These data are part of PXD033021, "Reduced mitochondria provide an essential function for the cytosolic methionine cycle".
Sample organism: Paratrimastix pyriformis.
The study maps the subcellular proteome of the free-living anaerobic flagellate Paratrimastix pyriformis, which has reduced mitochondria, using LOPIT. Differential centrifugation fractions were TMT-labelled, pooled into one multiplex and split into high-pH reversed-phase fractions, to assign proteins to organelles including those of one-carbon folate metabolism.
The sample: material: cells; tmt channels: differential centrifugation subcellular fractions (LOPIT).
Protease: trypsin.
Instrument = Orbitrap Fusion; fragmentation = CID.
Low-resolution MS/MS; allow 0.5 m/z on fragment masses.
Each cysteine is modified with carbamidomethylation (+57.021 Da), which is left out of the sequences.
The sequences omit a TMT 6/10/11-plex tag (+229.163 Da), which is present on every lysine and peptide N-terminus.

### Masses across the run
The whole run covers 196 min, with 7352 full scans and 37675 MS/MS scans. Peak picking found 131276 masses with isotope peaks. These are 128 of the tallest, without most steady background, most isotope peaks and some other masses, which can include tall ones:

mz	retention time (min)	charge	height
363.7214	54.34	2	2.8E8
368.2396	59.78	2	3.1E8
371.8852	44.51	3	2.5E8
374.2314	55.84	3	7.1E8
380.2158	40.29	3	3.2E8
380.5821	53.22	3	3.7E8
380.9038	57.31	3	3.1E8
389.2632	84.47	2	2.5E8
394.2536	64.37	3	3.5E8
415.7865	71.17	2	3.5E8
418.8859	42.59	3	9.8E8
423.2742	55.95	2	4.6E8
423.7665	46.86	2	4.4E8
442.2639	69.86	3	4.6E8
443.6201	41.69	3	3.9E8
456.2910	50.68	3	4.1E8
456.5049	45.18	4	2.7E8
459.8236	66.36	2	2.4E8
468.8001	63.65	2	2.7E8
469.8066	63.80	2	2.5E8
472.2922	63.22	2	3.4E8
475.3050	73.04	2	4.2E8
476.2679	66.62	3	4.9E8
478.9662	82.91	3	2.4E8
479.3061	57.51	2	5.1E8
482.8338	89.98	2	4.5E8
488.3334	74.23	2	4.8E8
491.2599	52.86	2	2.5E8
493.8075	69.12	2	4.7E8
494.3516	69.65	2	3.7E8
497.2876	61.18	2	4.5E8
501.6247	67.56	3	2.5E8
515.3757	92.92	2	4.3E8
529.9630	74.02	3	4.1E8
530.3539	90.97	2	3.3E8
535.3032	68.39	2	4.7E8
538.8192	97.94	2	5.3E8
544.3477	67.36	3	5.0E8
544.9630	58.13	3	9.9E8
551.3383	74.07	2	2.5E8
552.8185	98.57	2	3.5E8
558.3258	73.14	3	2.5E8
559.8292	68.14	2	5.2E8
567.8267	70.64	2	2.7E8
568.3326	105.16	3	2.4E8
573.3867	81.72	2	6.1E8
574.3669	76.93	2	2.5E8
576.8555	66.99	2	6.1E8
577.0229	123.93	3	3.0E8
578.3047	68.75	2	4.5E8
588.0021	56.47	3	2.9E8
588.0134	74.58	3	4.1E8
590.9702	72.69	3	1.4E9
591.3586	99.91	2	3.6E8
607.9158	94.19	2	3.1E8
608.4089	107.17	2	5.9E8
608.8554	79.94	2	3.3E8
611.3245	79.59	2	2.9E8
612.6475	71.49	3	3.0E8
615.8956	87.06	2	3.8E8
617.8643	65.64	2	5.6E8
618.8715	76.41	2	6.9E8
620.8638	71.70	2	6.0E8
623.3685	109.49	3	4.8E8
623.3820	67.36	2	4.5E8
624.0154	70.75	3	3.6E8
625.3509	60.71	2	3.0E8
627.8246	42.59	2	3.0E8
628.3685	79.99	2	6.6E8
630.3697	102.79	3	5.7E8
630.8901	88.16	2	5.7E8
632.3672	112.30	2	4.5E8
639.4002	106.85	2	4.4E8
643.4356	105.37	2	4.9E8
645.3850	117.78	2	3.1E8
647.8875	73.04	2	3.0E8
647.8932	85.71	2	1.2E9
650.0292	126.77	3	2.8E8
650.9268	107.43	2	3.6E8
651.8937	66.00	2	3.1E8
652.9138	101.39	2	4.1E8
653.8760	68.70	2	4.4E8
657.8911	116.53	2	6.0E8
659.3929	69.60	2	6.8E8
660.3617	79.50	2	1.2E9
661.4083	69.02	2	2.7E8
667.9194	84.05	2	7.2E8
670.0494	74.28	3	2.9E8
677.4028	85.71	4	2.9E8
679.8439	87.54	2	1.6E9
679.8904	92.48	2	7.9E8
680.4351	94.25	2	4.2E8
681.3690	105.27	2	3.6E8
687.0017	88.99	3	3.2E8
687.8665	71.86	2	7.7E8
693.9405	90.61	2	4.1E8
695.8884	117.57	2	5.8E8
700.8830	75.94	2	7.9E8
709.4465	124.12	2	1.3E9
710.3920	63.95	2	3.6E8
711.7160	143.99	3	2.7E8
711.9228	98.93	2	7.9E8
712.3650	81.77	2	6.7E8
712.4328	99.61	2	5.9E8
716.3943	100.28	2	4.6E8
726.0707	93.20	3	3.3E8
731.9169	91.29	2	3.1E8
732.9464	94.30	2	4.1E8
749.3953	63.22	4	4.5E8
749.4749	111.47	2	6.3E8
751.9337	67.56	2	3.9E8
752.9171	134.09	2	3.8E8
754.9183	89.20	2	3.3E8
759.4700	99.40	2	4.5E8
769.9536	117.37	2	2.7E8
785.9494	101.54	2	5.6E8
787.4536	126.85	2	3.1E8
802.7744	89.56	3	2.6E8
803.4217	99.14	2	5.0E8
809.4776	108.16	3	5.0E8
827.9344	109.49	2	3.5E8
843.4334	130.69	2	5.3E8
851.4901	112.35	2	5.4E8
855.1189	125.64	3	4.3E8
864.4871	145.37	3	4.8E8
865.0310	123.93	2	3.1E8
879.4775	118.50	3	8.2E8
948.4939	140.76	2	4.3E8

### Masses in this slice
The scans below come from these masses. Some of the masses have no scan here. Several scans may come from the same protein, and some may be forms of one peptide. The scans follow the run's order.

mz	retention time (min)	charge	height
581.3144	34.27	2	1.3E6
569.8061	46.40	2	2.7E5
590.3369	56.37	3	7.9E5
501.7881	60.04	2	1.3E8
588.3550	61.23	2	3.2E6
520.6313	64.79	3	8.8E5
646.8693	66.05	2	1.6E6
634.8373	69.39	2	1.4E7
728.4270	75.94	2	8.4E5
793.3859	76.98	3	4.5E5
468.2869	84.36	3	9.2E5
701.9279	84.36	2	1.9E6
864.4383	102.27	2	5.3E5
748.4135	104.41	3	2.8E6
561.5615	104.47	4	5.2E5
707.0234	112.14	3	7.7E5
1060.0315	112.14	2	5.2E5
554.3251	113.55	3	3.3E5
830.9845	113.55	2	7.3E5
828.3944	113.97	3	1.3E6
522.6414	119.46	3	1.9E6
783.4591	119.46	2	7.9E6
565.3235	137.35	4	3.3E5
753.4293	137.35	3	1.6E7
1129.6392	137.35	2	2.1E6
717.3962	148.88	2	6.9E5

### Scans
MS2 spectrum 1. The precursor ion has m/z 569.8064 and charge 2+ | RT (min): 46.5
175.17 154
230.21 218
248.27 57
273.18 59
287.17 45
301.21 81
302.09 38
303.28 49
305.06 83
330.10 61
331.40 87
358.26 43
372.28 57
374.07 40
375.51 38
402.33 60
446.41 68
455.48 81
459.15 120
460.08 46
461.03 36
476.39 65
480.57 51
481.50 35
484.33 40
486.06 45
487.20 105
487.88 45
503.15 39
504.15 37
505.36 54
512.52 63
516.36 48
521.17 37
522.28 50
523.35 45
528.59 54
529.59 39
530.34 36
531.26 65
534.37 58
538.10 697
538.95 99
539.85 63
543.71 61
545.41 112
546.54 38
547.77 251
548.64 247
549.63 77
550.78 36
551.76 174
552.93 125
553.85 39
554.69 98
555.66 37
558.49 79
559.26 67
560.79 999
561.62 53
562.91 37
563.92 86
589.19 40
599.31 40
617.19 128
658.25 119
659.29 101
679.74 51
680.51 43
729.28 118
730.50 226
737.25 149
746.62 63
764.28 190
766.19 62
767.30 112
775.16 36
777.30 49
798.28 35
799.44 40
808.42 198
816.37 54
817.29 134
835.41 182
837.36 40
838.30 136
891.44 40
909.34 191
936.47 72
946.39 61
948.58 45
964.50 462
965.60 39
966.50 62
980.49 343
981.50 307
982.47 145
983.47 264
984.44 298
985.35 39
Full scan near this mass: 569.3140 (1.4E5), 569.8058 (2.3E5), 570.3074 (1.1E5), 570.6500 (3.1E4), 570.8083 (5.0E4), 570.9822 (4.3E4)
Candidate peptides:
* TAGGTFAER (0.95)
Protein: Cap-specific mRNA (nucleoside-2'-O-)-methyltransferase 2 (PAPYR_4850, A0ABQ8UJA4)
Assignments: 175.17 y1, 522.28 y4, 737.25 y7, 808.42 y8, 402.33 b2, 459.15 b3, 516.36 b4, 617.19 b5, 764.28 b6, 835.41 b7, 964.50 b8, 599.31 b5-H2O, 817.29 b7-H2O, 946.39 b8-H2O, 560.79 precursor-H2O^2, 460.08 b3+i, 965.60 b8+i

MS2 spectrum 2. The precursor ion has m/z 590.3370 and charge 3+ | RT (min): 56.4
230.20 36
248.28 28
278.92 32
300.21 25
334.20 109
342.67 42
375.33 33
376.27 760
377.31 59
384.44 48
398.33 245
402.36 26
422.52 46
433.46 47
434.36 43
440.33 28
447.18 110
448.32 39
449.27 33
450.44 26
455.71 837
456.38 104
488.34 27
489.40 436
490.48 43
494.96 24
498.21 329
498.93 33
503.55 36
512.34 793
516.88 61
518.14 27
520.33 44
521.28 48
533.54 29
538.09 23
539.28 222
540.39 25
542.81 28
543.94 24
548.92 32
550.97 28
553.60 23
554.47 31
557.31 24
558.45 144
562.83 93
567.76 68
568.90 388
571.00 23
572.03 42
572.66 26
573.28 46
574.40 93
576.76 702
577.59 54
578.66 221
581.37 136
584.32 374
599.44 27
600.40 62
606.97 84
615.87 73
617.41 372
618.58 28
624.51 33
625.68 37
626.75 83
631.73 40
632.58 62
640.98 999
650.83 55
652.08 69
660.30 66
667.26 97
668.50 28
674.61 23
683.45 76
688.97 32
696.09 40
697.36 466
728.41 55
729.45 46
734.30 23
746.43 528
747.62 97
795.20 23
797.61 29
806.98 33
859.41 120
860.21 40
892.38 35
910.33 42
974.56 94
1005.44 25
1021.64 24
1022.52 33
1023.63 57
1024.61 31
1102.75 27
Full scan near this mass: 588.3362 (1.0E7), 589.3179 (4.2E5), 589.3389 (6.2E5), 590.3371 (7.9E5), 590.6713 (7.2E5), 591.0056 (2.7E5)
Candidate peptides:
* ATHQQDIEQIK (0.99)
Protein: Uncharacterized protein (PAPYR_2505, A0ABQ8URH6)
Assignments: 376.27 y1, 489.40 y2, 617.41 y3, 746.43 y4, 859.41 y5, 974.56 y6, 615.87 y8^2, 539.28 b3, 667.26 b4, 334.20 b4^2, 398.33 b5^2, 455.71 b6^2, 512.34 b7^2, 576.76 b8^2, 640.98 b9^2, 697.36 b10^2, 600.40 y3-NH3, 728.41 y4-H2O, 606.97 y8-H2O^2, 521.28 b3-H2O, 447.18 b6-NH3^2 or b6-H2O^2, 584.32 precursor-H2O^3, 377.31 y1+i, 490.48 y2+i, 540.39 b3+i, 618.58 y3+i, 747.62 y4+i

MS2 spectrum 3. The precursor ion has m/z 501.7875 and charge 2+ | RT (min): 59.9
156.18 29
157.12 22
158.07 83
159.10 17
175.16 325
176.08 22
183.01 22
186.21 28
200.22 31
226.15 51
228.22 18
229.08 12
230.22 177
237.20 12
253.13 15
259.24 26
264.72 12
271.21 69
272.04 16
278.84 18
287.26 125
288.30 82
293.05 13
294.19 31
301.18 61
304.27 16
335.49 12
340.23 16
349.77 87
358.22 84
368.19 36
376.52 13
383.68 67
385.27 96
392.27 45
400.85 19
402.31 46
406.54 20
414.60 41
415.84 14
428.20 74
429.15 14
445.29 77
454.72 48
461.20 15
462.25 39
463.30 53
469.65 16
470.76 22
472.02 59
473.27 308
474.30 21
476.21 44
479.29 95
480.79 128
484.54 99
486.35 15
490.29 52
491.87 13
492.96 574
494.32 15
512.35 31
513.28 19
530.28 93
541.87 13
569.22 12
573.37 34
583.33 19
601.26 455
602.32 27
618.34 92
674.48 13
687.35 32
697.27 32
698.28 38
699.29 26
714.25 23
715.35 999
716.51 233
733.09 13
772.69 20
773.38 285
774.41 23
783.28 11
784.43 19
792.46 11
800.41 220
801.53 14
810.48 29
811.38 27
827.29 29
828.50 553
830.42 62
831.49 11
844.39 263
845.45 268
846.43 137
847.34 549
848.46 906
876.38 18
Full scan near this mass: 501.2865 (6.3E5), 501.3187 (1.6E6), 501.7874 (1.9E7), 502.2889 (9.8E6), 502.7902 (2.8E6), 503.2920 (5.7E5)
Candidate peptides:
* GM[+15.9949]PSPIR (0.60)
Protein: Cap-specific mRNA (nucleoside-2'-O-)-methyltransferase 2 (PAPYR_4850, A0ABQ8UJA4), if the peptide is right
Assignments: 175.16 y1, 385.27 y3, 287.26 b1, 618.34 b4, 715.35 b5, 828.50 b6, 158.07 y1-NH3, 271.21 y2-NH3, 349.77 y6-H2O^2, 810.48 b6-H2O, 259.24 a1, 492.96 precursor-H2O^2

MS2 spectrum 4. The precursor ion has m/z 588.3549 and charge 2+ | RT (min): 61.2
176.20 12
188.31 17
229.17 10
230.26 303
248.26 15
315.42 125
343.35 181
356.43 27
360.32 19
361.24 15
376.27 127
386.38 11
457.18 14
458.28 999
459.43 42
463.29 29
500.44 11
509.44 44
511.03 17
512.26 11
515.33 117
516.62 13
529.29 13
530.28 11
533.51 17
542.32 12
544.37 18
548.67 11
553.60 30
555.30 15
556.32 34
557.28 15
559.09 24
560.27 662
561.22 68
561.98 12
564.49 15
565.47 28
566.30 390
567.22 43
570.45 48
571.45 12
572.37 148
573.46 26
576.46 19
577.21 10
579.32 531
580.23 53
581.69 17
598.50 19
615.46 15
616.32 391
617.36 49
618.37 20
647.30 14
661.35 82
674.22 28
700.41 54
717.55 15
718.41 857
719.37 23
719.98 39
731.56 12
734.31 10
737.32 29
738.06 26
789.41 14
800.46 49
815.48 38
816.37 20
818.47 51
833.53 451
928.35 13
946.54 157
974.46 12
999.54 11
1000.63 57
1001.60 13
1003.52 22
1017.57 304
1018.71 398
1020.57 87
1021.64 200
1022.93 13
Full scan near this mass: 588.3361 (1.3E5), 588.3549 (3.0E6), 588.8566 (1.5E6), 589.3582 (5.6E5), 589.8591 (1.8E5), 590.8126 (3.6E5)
Candidate peptides:
* IDGTPSK (0.95)
Protein: Ectonucleoside triphosphate diphosphohydrolase 3 (PAPYR_10223, A0ABQ8U6D5)
Assignments: 376.27 y1, 463.29 y2, 560.27 y3, 661.35 y4, 718.41 y5, 833.53 y6, 343.35 b1, 458.28 b2, 515.33 b3, 616.32 b4, 800.46 b6, 700.41 y5-H2O, 815.48 y6-H2O, 315.42 a1, 579.32 precursor-H2O^2, 459.43 b2+i, 561.22 y3+i, 617.36 b4+i, 719.37 y5+i

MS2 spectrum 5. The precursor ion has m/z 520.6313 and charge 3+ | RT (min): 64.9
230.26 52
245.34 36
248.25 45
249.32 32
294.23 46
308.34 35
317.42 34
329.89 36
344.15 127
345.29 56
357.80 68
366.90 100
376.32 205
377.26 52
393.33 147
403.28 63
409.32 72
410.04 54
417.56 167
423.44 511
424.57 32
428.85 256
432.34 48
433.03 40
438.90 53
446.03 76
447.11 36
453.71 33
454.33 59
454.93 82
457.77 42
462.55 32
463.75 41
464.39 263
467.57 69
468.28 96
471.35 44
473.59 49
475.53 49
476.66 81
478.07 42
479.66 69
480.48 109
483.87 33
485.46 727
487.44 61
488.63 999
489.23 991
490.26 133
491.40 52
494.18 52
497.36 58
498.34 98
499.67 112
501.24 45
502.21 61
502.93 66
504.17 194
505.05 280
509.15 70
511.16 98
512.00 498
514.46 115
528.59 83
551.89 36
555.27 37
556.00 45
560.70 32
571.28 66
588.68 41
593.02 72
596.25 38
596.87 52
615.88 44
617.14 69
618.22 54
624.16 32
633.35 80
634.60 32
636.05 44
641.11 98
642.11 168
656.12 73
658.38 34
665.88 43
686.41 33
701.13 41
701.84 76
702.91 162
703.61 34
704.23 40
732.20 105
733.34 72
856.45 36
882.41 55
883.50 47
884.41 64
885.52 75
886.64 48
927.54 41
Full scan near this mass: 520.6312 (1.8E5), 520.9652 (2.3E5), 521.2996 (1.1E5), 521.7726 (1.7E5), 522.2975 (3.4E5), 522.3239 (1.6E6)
Candidate peptides:
* DLQQAAAEQK (0.90)
Protein: Uncharacterized protein (PAPYR_2505, A0ABQ8URH6)
Assignments: 376.32 y1, 504.17 y2, 633.35 y3, 423.44 y6^2, 393.33 b5^2, 856.45 b6, 428.85 b6^2, 927.54 b7, 464.39 b7^2, 528.59 b8^2, 377.26 y1+i

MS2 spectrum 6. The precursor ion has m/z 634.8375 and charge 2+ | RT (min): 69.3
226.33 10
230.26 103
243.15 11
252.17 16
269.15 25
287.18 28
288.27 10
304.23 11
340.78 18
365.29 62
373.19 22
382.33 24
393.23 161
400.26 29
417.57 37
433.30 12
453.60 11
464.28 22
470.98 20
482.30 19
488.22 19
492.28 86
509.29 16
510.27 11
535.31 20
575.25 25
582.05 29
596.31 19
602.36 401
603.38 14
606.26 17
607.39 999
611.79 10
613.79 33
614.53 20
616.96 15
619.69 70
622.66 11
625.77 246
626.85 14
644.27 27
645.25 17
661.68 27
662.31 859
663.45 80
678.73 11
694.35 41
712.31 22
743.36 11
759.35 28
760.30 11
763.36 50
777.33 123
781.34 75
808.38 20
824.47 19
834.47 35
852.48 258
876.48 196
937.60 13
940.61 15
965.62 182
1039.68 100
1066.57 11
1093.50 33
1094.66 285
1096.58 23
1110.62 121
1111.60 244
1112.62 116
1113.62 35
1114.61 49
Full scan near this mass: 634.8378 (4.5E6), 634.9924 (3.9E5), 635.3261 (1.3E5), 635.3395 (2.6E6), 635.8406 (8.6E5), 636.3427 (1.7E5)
Candidate peptides:
* YVDSSALER (0.99)
Protein: Cilia-and flagella-associated protein 96 (PAPYR_1457, A0ABQ8URP6)
Assignments: 575.25 y5, 662.31 y6, 777.33 y7, 876.48 y8, 393.23 b1, 492.28 b2, 607.39 b3, 694.35 b4, 781.34 b5, 852.48 b6, 965.62 b7, 1094.66 b8, 287.18 y2-NH3, 400.26 y3-NH3, 644.27 y6-H2O, 759.35 y7-H2O, 763.36 b5-H2O, 834.47 b6-H2O, 365.29 a1, 464.28 a2, 625.77 precursor-H2O^2, 663.45 y6+i, 760.30 y7-H2O+i

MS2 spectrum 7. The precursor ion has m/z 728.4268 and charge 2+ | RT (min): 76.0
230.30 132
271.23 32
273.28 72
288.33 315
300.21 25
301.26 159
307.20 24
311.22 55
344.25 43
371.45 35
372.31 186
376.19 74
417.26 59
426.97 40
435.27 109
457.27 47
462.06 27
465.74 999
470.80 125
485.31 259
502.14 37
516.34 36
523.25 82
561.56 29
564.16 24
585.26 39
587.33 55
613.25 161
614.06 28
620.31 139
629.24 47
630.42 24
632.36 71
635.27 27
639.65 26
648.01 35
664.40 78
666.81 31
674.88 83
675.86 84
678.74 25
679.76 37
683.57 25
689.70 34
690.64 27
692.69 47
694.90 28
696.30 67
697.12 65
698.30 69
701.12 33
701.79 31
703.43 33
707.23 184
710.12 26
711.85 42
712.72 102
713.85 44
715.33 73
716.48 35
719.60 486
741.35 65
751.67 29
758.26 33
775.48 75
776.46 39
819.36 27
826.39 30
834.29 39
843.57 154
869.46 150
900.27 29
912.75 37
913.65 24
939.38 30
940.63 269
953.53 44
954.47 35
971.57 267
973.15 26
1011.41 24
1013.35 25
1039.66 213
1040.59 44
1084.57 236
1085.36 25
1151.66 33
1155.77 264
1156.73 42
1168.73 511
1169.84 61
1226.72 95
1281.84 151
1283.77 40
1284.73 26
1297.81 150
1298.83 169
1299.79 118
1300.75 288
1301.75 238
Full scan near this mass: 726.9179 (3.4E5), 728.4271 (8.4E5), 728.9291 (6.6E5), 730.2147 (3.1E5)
Candidate peptides:
* AALQQQAVELR (0.99)
Protein: Uncharacterized protein (PAPYR_2505, A0ABQ8URH6)
Assignments: 288.33 y2, 417.26 y3, 516.34 y4, 587.33 y5, 843.57 y7, 971.57 y8, 1084.57 y9, 1155.77 y10, 301.26 b1, 372.31 b2, 485.31 b3, 869.46 b6, 940.63 b7, 1039.66 b8, 1168.73 b9, 1281.84 b10, 271.23 y2-NH3, 953.53 y8-H2O, 1151.66 b9-NH3, 273.28 a1, 344.25 a2, 719.60 precursor-H2O^2, 1040.59 b8+i, 1156.73 y10+i, 1169.84 b9+i

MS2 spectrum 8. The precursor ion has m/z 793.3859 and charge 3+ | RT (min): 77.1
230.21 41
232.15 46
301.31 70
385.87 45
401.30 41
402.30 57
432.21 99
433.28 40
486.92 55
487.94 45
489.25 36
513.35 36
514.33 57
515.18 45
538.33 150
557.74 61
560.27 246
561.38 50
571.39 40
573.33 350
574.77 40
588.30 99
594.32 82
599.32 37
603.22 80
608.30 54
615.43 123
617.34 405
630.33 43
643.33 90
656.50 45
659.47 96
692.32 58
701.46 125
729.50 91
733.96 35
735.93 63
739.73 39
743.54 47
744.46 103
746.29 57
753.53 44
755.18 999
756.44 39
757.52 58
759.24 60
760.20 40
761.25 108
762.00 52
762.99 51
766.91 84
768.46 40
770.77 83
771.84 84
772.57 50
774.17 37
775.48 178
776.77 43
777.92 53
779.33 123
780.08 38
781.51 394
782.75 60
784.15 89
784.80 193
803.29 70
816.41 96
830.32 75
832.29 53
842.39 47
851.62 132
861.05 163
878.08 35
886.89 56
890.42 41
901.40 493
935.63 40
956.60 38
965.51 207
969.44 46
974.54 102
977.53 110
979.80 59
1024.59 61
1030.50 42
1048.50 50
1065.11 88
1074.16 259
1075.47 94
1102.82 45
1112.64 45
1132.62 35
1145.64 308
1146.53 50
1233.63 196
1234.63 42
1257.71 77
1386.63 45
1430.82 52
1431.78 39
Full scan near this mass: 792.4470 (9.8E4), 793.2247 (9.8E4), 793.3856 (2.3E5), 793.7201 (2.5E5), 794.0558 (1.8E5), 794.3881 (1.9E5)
Candidate peptides:
* EAEAACLTGTPASSGSAGEAVGR (0.99)
Protein: Cap-specific mRNA (nucleoside-2'-O-)-methyltransferase 2 (PAPYR_4850, A0ABQ8UJA4)
Assignments: 232.15 y2, 588.30 y6, 659.47 y7, 890.42 y10, 977.53 y11, 489.25 y11^2, 1048.50 y12, 1145.64 y13, 573.33 y13^2, 630.33 b4, 701.46 b5, 974.54 b7, 1075.47 b8, 538.33 b8^2, 1132.62 b9, 1233.63 b10, 617.34 b10^2, 1024.59 b20^2, 1074.16 b21^2, 513.35 y5-H2O, 514.33 y5-NH3, 729.50 y8-NH3, 1030.50 y12-H2O, 643.33 y15-H2O^2, 901.40 y20-H2O^2, 956.60 b7-H2O, 779.33 b14-H2O^2, 851.62 b16-H2O^2, 1065.11 b21-H2O^2, 1146.53 y13+i, 1234.63 b10+i

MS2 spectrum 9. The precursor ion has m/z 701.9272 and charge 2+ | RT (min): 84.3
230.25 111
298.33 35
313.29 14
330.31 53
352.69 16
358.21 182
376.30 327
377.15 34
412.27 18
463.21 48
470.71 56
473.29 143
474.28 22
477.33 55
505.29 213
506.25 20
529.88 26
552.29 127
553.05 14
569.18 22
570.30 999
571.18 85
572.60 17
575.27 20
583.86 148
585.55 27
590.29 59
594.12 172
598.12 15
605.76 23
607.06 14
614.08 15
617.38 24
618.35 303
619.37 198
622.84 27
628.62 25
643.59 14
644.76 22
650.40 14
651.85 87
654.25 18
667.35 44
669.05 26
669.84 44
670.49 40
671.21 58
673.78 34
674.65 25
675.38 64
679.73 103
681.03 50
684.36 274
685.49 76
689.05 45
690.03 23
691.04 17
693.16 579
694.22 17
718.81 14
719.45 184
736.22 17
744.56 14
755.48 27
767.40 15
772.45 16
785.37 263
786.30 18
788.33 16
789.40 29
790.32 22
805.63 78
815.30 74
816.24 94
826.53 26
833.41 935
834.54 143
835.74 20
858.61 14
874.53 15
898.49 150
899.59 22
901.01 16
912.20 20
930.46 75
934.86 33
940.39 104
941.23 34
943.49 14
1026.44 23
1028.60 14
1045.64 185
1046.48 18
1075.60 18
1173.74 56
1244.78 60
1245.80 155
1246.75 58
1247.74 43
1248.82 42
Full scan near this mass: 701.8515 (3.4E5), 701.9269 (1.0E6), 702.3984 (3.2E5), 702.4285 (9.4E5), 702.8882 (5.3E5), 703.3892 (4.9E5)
Candidate peptides:
* QFLTNPPK (0.99)
Protein: Cilia-and flagella-associated protein 96 (PAPYR_1457, A0ABQ8URP6)
Assignments: 376.30 y1, 473.29 y2, 570.30 y3, 684.36 y4, 785.37 y5, 898.49 y6, 1045.64 y7, 358.21 b1, 505.29 b2, 618.35 b3, 719.45 b4, 833.41 b5, 930.46 b6, 552.29 y3-H2O, 667.35 y4-NH3, 330.31 a1, 477.33 a2, 590.29 a3, 693.16 precursor-H2O^2, 377.15 y1+i, 474.28 y2+i, 506.25 b2+i, 571.18 y3+i, 685.49 y4+i, 786.30 y5+i, 834.54 b5+i, 899.59 y6+i, 1046.48 y7+i

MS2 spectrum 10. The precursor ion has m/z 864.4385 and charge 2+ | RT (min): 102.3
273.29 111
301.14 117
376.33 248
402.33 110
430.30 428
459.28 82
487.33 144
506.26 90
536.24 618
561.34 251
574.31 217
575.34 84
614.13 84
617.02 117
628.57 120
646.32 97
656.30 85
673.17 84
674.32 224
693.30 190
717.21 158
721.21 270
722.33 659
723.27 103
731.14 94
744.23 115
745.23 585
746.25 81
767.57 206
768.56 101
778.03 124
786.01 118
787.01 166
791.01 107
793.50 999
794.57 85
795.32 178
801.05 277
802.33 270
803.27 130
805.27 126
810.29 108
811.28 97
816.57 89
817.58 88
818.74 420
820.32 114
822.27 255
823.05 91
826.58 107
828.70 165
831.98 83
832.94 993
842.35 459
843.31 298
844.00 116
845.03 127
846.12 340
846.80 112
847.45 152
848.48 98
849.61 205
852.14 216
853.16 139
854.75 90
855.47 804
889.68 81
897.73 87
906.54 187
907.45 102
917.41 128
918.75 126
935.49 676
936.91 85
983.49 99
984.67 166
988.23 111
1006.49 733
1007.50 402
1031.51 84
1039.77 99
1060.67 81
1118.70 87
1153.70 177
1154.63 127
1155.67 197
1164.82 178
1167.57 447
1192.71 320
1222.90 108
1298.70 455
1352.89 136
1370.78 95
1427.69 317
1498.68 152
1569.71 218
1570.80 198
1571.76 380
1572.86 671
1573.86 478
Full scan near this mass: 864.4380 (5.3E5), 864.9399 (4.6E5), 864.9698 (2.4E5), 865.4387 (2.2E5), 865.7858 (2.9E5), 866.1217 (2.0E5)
Candidate peptides:
* AEMCTIAWCK (0.99)
Protein: Cap-specific mRNA (nucleoside-2'-O-)-methyltransferase 2 (PAPYR_4850, A0ABQ8UJA4)
Assignments: 376.33 y1, 536.24 y2, 722.33 y3, 793.50 y4, 906.54 y5, 1167.57 y7, 1298.70 y8, 1427.69 y9, 301.14 b1, 430.30 b2, 561.34 b3, 721.21 b4, 822.27 b5, 935.49 b6, 1006.49 b7, 1192.71 b8, 917.41 b6-H2O, 273.29 a1, 402.33 a2, 693.30 a4, 855.47 precursor-H2O^2, 723.27 y3+i, 794.57 y4+i, 907.45 y5+i

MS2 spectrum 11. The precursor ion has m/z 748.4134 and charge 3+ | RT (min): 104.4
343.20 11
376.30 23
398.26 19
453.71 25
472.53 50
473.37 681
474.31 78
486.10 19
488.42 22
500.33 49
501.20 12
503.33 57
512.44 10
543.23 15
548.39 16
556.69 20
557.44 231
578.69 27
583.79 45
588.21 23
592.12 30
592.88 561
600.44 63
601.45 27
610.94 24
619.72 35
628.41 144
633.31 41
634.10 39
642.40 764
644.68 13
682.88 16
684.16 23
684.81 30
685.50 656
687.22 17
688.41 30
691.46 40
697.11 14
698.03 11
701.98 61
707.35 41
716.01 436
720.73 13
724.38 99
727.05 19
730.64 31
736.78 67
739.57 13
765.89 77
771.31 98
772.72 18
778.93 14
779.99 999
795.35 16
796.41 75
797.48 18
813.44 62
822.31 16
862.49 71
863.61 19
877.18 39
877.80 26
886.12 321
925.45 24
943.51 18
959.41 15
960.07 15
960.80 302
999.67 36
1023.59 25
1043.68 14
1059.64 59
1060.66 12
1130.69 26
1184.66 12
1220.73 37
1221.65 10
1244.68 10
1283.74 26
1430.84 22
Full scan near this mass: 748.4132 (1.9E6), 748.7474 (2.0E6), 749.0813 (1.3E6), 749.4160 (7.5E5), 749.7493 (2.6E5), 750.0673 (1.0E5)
Candidate peptides:
* TGLVFDHNAVFQPDPK (0.99)
Protein: Cilia-and flagella-associated protein 96 (PAPYR_1457, A0ABQ8URP6)
Assignments: 376.30 y1, 473.37 y2, 685.50 y4, 960.80 y6, 1059.64 y7, 1130.69 y8, 1244.68 y9, 691.46 y10^2, 600.44 b4, 862.49 b6, 999.67 b7, 557.44 b8^2, 1184.66 b9, 592.88 b9^2, 1283.74 b10, 642.40 b10^2, 1430.84 b11, 716.01 b11^2, 779.99 b12^2, 886.12 b14^2, 771.31 b12-H2O^2 or b12-NH3^2, 474.31 y2+i, 601.45 b4+i, 863.61 b6+i, 1060.66 y7+i

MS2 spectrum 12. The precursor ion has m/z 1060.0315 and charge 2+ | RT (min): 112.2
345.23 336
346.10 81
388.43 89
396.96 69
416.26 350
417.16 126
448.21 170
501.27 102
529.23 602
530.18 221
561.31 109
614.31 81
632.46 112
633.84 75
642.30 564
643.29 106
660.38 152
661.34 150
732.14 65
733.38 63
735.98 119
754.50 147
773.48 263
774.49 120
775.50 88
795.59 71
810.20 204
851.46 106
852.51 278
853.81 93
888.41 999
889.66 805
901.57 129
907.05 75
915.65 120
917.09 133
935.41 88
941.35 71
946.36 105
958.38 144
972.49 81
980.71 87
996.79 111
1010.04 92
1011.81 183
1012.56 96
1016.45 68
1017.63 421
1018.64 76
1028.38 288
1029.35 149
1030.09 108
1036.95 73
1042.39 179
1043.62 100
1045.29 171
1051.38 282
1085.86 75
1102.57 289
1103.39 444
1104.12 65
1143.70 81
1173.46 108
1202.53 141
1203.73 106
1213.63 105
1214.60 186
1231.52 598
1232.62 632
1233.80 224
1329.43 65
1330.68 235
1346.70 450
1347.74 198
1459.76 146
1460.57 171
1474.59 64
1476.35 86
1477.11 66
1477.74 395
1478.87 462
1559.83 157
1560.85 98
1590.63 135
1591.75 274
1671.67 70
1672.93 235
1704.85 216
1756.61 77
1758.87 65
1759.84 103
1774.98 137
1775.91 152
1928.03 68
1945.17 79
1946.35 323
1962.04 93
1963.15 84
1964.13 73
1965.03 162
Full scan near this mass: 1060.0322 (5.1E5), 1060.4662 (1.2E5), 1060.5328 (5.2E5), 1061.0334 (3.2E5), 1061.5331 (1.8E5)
Candidate peptides:
* DALLMDEGQQEVLSADR (0.99)
Protein: Uncharacterized protein (PAPYR_1757, A0ABQ8UWB6)
Assignments: 448.21 y4, 561.31 y5, 660.38 y6, 1102.57 y10, 1231.52 y11, 1346.70 y12, 1477.74 y13, 1590.63 y14, 852.51 y15^2, 1774.98 y16, 345.23 b1, 416.26 b2, 529.23 b3, 642.30 b4, 773.48 b5, 888.41 b6, 1017.63 b7, 1202.53 b9, 1330.68 b10, 1459.76 b11, 1671.67 b13, 1758.87 b14, 1945.17 b16, 1213.63 y11-H2O, 1214.60 y11-NH3, 1329.43 y12-NH3, 1460.57 y13-NH3, 1928.03 b16-NH3, 388.43 a2, 501.27 a3, 614.31 a4, 1051.38 precursor-H2O^2, 417.16 b2+i, 530.18 b3+i, 643.29 b4+i, 774.49 b5+i, 1018.64 b7+i, 1203.73 b9+i, 1347.74 y12+i, 1775.91 y16+i

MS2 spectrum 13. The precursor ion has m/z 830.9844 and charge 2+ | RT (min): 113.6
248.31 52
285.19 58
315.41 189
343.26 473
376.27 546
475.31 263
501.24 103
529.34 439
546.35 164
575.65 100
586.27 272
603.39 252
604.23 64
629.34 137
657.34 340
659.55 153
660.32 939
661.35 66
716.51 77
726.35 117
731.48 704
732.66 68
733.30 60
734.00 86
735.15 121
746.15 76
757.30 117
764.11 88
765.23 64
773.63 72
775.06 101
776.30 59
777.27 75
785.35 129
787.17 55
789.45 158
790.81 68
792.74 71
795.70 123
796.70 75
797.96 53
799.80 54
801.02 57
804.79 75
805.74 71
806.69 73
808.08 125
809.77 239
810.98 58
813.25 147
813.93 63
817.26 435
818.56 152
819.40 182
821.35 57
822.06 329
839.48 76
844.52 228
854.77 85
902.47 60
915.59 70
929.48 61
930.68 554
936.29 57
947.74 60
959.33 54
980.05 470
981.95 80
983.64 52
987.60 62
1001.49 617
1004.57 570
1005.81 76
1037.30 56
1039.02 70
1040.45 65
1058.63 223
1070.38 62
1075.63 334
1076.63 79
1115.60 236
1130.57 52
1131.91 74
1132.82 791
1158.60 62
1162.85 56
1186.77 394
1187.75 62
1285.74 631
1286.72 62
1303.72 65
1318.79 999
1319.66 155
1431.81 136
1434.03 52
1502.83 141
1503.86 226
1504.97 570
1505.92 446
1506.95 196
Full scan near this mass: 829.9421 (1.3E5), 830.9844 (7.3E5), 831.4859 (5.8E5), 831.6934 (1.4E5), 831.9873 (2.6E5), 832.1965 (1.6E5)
Candidate peptides:
* LWGACLAGGAVK (0.99)
Protein: Uncharacterized protein (PAPYR_1757, A0ABQ8UWB6)
Assignments: 376.27 y1, 475.31 y2, 546.35 y3, 603.39 y4, 731.48 y6, 844.52 y7, 1004.57 y8, 1075.63 y9, 1132.82 y10, 1318.79 y11, 343.26 b1, 529.34 b2, 586.27 b3, 657.34 b4, 1001.49 b7, 1115.60 b9, 1186.77 b10, 1285.74 b11, 987.60 y8-NH3, 983.64 b7-H2O, 501.24 a2, 629.34 a4, 789.45 a5, 902.47 a6, 1158.60 a10, 660.32 y5 or y11^2, 1058.63 b8 or y9-NH3, 822.06 precursor-H2O^2, 604.23 y4+i, 732.66 y6+i, 1076.63 y9+i, 1187.75 b10+i, 1286.72 b11+i, 1319.66 y11+i

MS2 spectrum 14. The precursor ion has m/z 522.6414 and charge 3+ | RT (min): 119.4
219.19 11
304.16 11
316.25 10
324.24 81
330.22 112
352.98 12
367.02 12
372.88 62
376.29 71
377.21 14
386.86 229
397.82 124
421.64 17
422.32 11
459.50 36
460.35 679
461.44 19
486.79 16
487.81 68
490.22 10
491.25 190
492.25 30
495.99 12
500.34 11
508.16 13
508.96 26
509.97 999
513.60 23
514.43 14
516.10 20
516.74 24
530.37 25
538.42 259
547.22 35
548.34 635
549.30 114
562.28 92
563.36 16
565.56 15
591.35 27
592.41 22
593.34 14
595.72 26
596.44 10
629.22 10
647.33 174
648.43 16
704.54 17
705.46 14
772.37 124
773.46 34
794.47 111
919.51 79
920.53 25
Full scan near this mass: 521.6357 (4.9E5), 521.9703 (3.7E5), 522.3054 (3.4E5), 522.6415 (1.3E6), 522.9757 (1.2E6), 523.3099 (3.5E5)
Candidate peptides:
* AFNPLFVGDK (0.99)
Protein: Cilia-and flagella-associated protein 96 (PAPYR_1457, A0ABQ8URP6)
Assignments: 376.29 y1, 491.25 y2, 548.34 y3, 647.33 y4, 324.24 y4^2, 794.47 y5, 397.82 y5^2, 562.28 b3, 330.22 b4^2, 772.37 b5, 386.86 b5^2, 919.51 b6, 460.35 b6^2, 509.97 b7^2, 538.42 b8^2, 595.72 b9^2, 530.37 y3-H2O, 516.74 precursor-H2O^3, 377.21 y1+i, 492.25 y2+i, 549.30 y3+i, 563.36 b3+i, 648.43 y4+i, 773.46 b5+i, 920.53 b6+i

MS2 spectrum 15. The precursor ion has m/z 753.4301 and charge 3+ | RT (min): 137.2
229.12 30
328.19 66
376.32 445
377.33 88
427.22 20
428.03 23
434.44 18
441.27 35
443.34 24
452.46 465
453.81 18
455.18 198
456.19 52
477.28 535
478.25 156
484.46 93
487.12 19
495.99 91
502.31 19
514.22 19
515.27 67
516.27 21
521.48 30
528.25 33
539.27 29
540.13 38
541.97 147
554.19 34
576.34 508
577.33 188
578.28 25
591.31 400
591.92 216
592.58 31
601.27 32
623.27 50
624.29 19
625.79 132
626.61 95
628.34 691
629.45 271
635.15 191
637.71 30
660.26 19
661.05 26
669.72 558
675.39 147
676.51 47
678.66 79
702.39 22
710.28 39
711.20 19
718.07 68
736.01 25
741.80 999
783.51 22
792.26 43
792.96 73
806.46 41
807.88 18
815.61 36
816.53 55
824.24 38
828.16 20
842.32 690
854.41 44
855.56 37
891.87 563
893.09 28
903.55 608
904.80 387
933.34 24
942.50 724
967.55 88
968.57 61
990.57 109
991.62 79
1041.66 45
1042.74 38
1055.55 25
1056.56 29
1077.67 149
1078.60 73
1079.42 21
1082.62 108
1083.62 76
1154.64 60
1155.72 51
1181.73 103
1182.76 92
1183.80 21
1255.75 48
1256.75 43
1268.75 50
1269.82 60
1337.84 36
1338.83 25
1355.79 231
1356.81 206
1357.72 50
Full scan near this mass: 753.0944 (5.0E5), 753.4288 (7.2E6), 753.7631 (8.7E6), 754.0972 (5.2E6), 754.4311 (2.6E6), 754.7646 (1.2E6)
Candidate peptides:
* DAVIPEIDVSSPMVVTK (0.99)
Protein: Ectonucleoside triphosphate diphosphohydrolase 3 (PAPYR_10223, A0ABQ8U6D5)
Assignments: 376.32 y1, 477.28 y2, 576.34 y3, 675.39 y4, 806.46 y5, 903.55 y6, 452.46 y6^2, 990.57 y7, 495.99 y7^2, 1077.67 y8, 539.27 y8^2, 515.27 b3, 628.34 b4, 854.41 b6, 967.55 b7, 484.46 b7^2, 1082.62 b8, 541.97 b8^2, 1181.73 b9, 591.31 b9^2, 1268.75 b10, 635.15 b10^2, 1355.79 b11, 842.32 b14^2, 891.87 b15^2, 942.50 b16^2, 625.79 b10-H2O^2, 377.33 y1+i, 478.25 y2+i, 516.27 b3+i, 577.33 y3+i, 629.45 b4+i, 676.51 y4+i, 968.57 b7+i, 991.62 y7+i, 1078.60 y8+i, 1083.62 b8+i, 1182.76 b9+i, 1356.81 b11+i

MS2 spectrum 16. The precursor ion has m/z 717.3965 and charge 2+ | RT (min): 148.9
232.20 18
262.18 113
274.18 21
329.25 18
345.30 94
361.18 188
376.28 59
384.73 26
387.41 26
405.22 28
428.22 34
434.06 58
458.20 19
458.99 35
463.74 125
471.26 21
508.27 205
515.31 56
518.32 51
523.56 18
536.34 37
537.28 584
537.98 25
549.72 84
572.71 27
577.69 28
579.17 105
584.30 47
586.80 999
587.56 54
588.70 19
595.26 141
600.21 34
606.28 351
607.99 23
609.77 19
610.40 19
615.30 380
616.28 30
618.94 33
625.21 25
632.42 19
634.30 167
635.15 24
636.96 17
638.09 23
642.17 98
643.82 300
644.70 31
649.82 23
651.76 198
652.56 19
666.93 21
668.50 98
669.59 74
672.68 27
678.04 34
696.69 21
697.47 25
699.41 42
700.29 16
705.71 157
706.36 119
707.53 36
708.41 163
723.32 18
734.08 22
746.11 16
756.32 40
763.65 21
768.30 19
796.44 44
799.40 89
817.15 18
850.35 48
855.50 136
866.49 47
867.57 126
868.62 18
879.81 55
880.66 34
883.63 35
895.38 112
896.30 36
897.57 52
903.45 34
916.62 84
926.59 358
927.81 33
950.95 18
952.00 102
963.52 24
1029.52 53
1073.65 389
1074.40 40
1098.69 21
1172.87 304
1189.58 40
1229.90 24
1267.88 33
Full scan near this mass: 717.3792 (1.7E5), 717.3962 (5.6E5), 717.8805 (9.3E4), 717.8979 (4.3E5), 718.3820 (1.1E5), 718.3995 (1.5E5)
Candidate peptides:
* GLALGDVAFVGGE (0.99)
Protein: Uncharacterized protein (PAPYR_1757, A0ABQ8UWB6)
Assignments: 262.18 y3, 361.18 y4, 508.27 y5, 579.17 y6, 850.35 y9, 963.52 y10, 471.26 b3, 855.50 b7, 926.59 b8, 1073.65 b9, 1172.87 b10, 708.41 precursor-H2O^2

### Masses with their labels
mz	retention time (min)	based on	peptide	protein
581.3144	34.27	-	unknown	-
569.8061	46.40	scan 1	TAGGTFAER	Cap-specific mRNA (nucleoside-2'-O-)-methyltransferase 2 (A0ABQ8UJA4)
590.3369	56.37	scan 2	ATHQQDIEQIK	Uncharacterized protein (A0ABQ8URH6)
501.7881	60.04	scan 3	GM[+15.9949]PSPIR (uncertain)	Cap-specific mRNA (nucleoside-2'-O-)-methyltransferase 2 (A0ABQ8UJA4), if the peptide is right
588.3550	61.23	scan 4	IDGTPSK	Ectonucleoside triphosphate diphosphohydrolase 3 (A0ABQ8U6D5)
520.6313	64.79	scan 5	DLQQAAAEQK	Uncharacterized protein (A0ABQ8URH6)
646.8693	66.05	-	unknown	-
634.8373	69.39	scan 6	YVDSSALER	Cilia-and flagella-associated protein 96 (A0ABQ8URP6)
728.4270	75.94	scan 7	AALQQQAVELR	Uncharacterized protein (A0ABQ8URH6)
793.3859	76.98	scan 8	EAEAACLTGTPASSGSAGEAVGR	Cap-specific mRNA (nucleoside-2'-O-)-methyltransferase 2 (A0ABQ8UJA4)
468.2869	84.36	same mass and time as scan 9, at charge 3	QFLTNPPK	Cilia-and flagella-associated protein 96 (A0ABQ8URP6)
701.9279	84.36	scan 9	QFLTNPPK	Cilia-and flagella-associated protein 96 (A0ABQ8URP6)
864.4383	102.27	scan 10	AEMCTIAWCK	Cap-specific mRNA (nucleoside-2'-O-)-methyltransferase 2 (A0ABQ8UJA4)
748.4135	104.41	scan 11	TGLVFDHNAVFQPDPK	Cilia-and flagella-associated protein 96 (A0ABQ8URP6)
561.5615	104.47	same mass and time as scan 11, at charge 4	TGLVFDHNAVFQPDPK	Cilia-and flagella-associated protein 96 (A0ABQ8URP6)
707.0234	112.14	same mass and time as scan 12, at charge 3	DALLMDEGQQEVLSADR	Uncharacterized protein (A0ABQ8UWB6)
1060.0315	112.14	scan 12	DALLMDEGQQEVLSADR	Uncharacterized protein (A0ABQ8UWB6)
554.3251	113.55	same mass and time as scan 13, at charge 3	LWGACLAGGAVK	Uncharacterized protein (A0ABQ8UWB6)
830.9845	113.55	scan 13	LWGACLAGGAVK	Uncharacterized protein (A0ABQ8UWB6)
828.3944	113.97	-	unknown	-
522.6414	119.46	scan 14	AFNPLFVGDK	Cilia-and flagella-associated protein 96 (A0ABQ8URP6)
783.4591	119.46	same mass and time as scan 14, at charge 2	AFNPLFVGDK	Cilia-and flagella-associated protein 96 (A0ABQ8URP6)
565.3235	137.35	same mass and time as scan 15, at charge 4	DAVIPEIDVSSPMVVTK	Ectonucleoside triphosphate diphosphohydrolase 3 (A0ABQ8U6D5)
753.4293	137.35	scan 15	DAVIPEIDVSSPMVVTK	Ectonucleoside triphosphate diphosphohydrolase 3 (A0ABQ8U6D5)
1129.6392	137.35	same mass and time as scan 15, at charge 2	DAVIPEIDVSSPMVVTK	Ectonucleoside triphosphate diphosphohydrolase 3 (A0ABQ8U6D5)
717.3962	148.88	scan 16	GLALGDVAFVGGE	Uncharacterized protein (A0ABQ8UWB6)

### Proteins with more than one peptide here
- Scans 1, 8 and 10: 3 peptides of Cap-specific mRNA (nucleoside-2'-O-)-methyltransferase 2 (PAPYR_4850, A0ABQ8UJA4). These scans cover residues 169-178, 513-521 and 526-548 of its 1106 residues. Scan 3 may belong here too.
- Scans 2, 5 and 7: 3 peptides of Uncharacterized protein (PAPYR_2505, A0ABQ8URH6). These scans cover residues 385-405 and 443-453 of its 550 residues.
- Scans 4 and 15: 2 peptides of Ectonucleoside triphosphate diphosphohydrolase 3 (PAPYR_10223, A0ABQ8U6D5). These scans cover residues 45-61 and 643-649 of its 716 residues.
- Scans 6, 9, 11 and 14: 4 peptides of Cilia-and flagella-associated protein 96 (PAPYR_1457, A0ABQ8URP6). These scans cover residues 47-54, 66-84 and 200-215 of its 295 residues.
- Scans 12, 13 and 16: 3 peptides of Uncharacterized protein (PAPYR_1757, A0ABQ8UWB6). These scans cover residues 108-119, 189-205 and 700-712 of its 712 residues.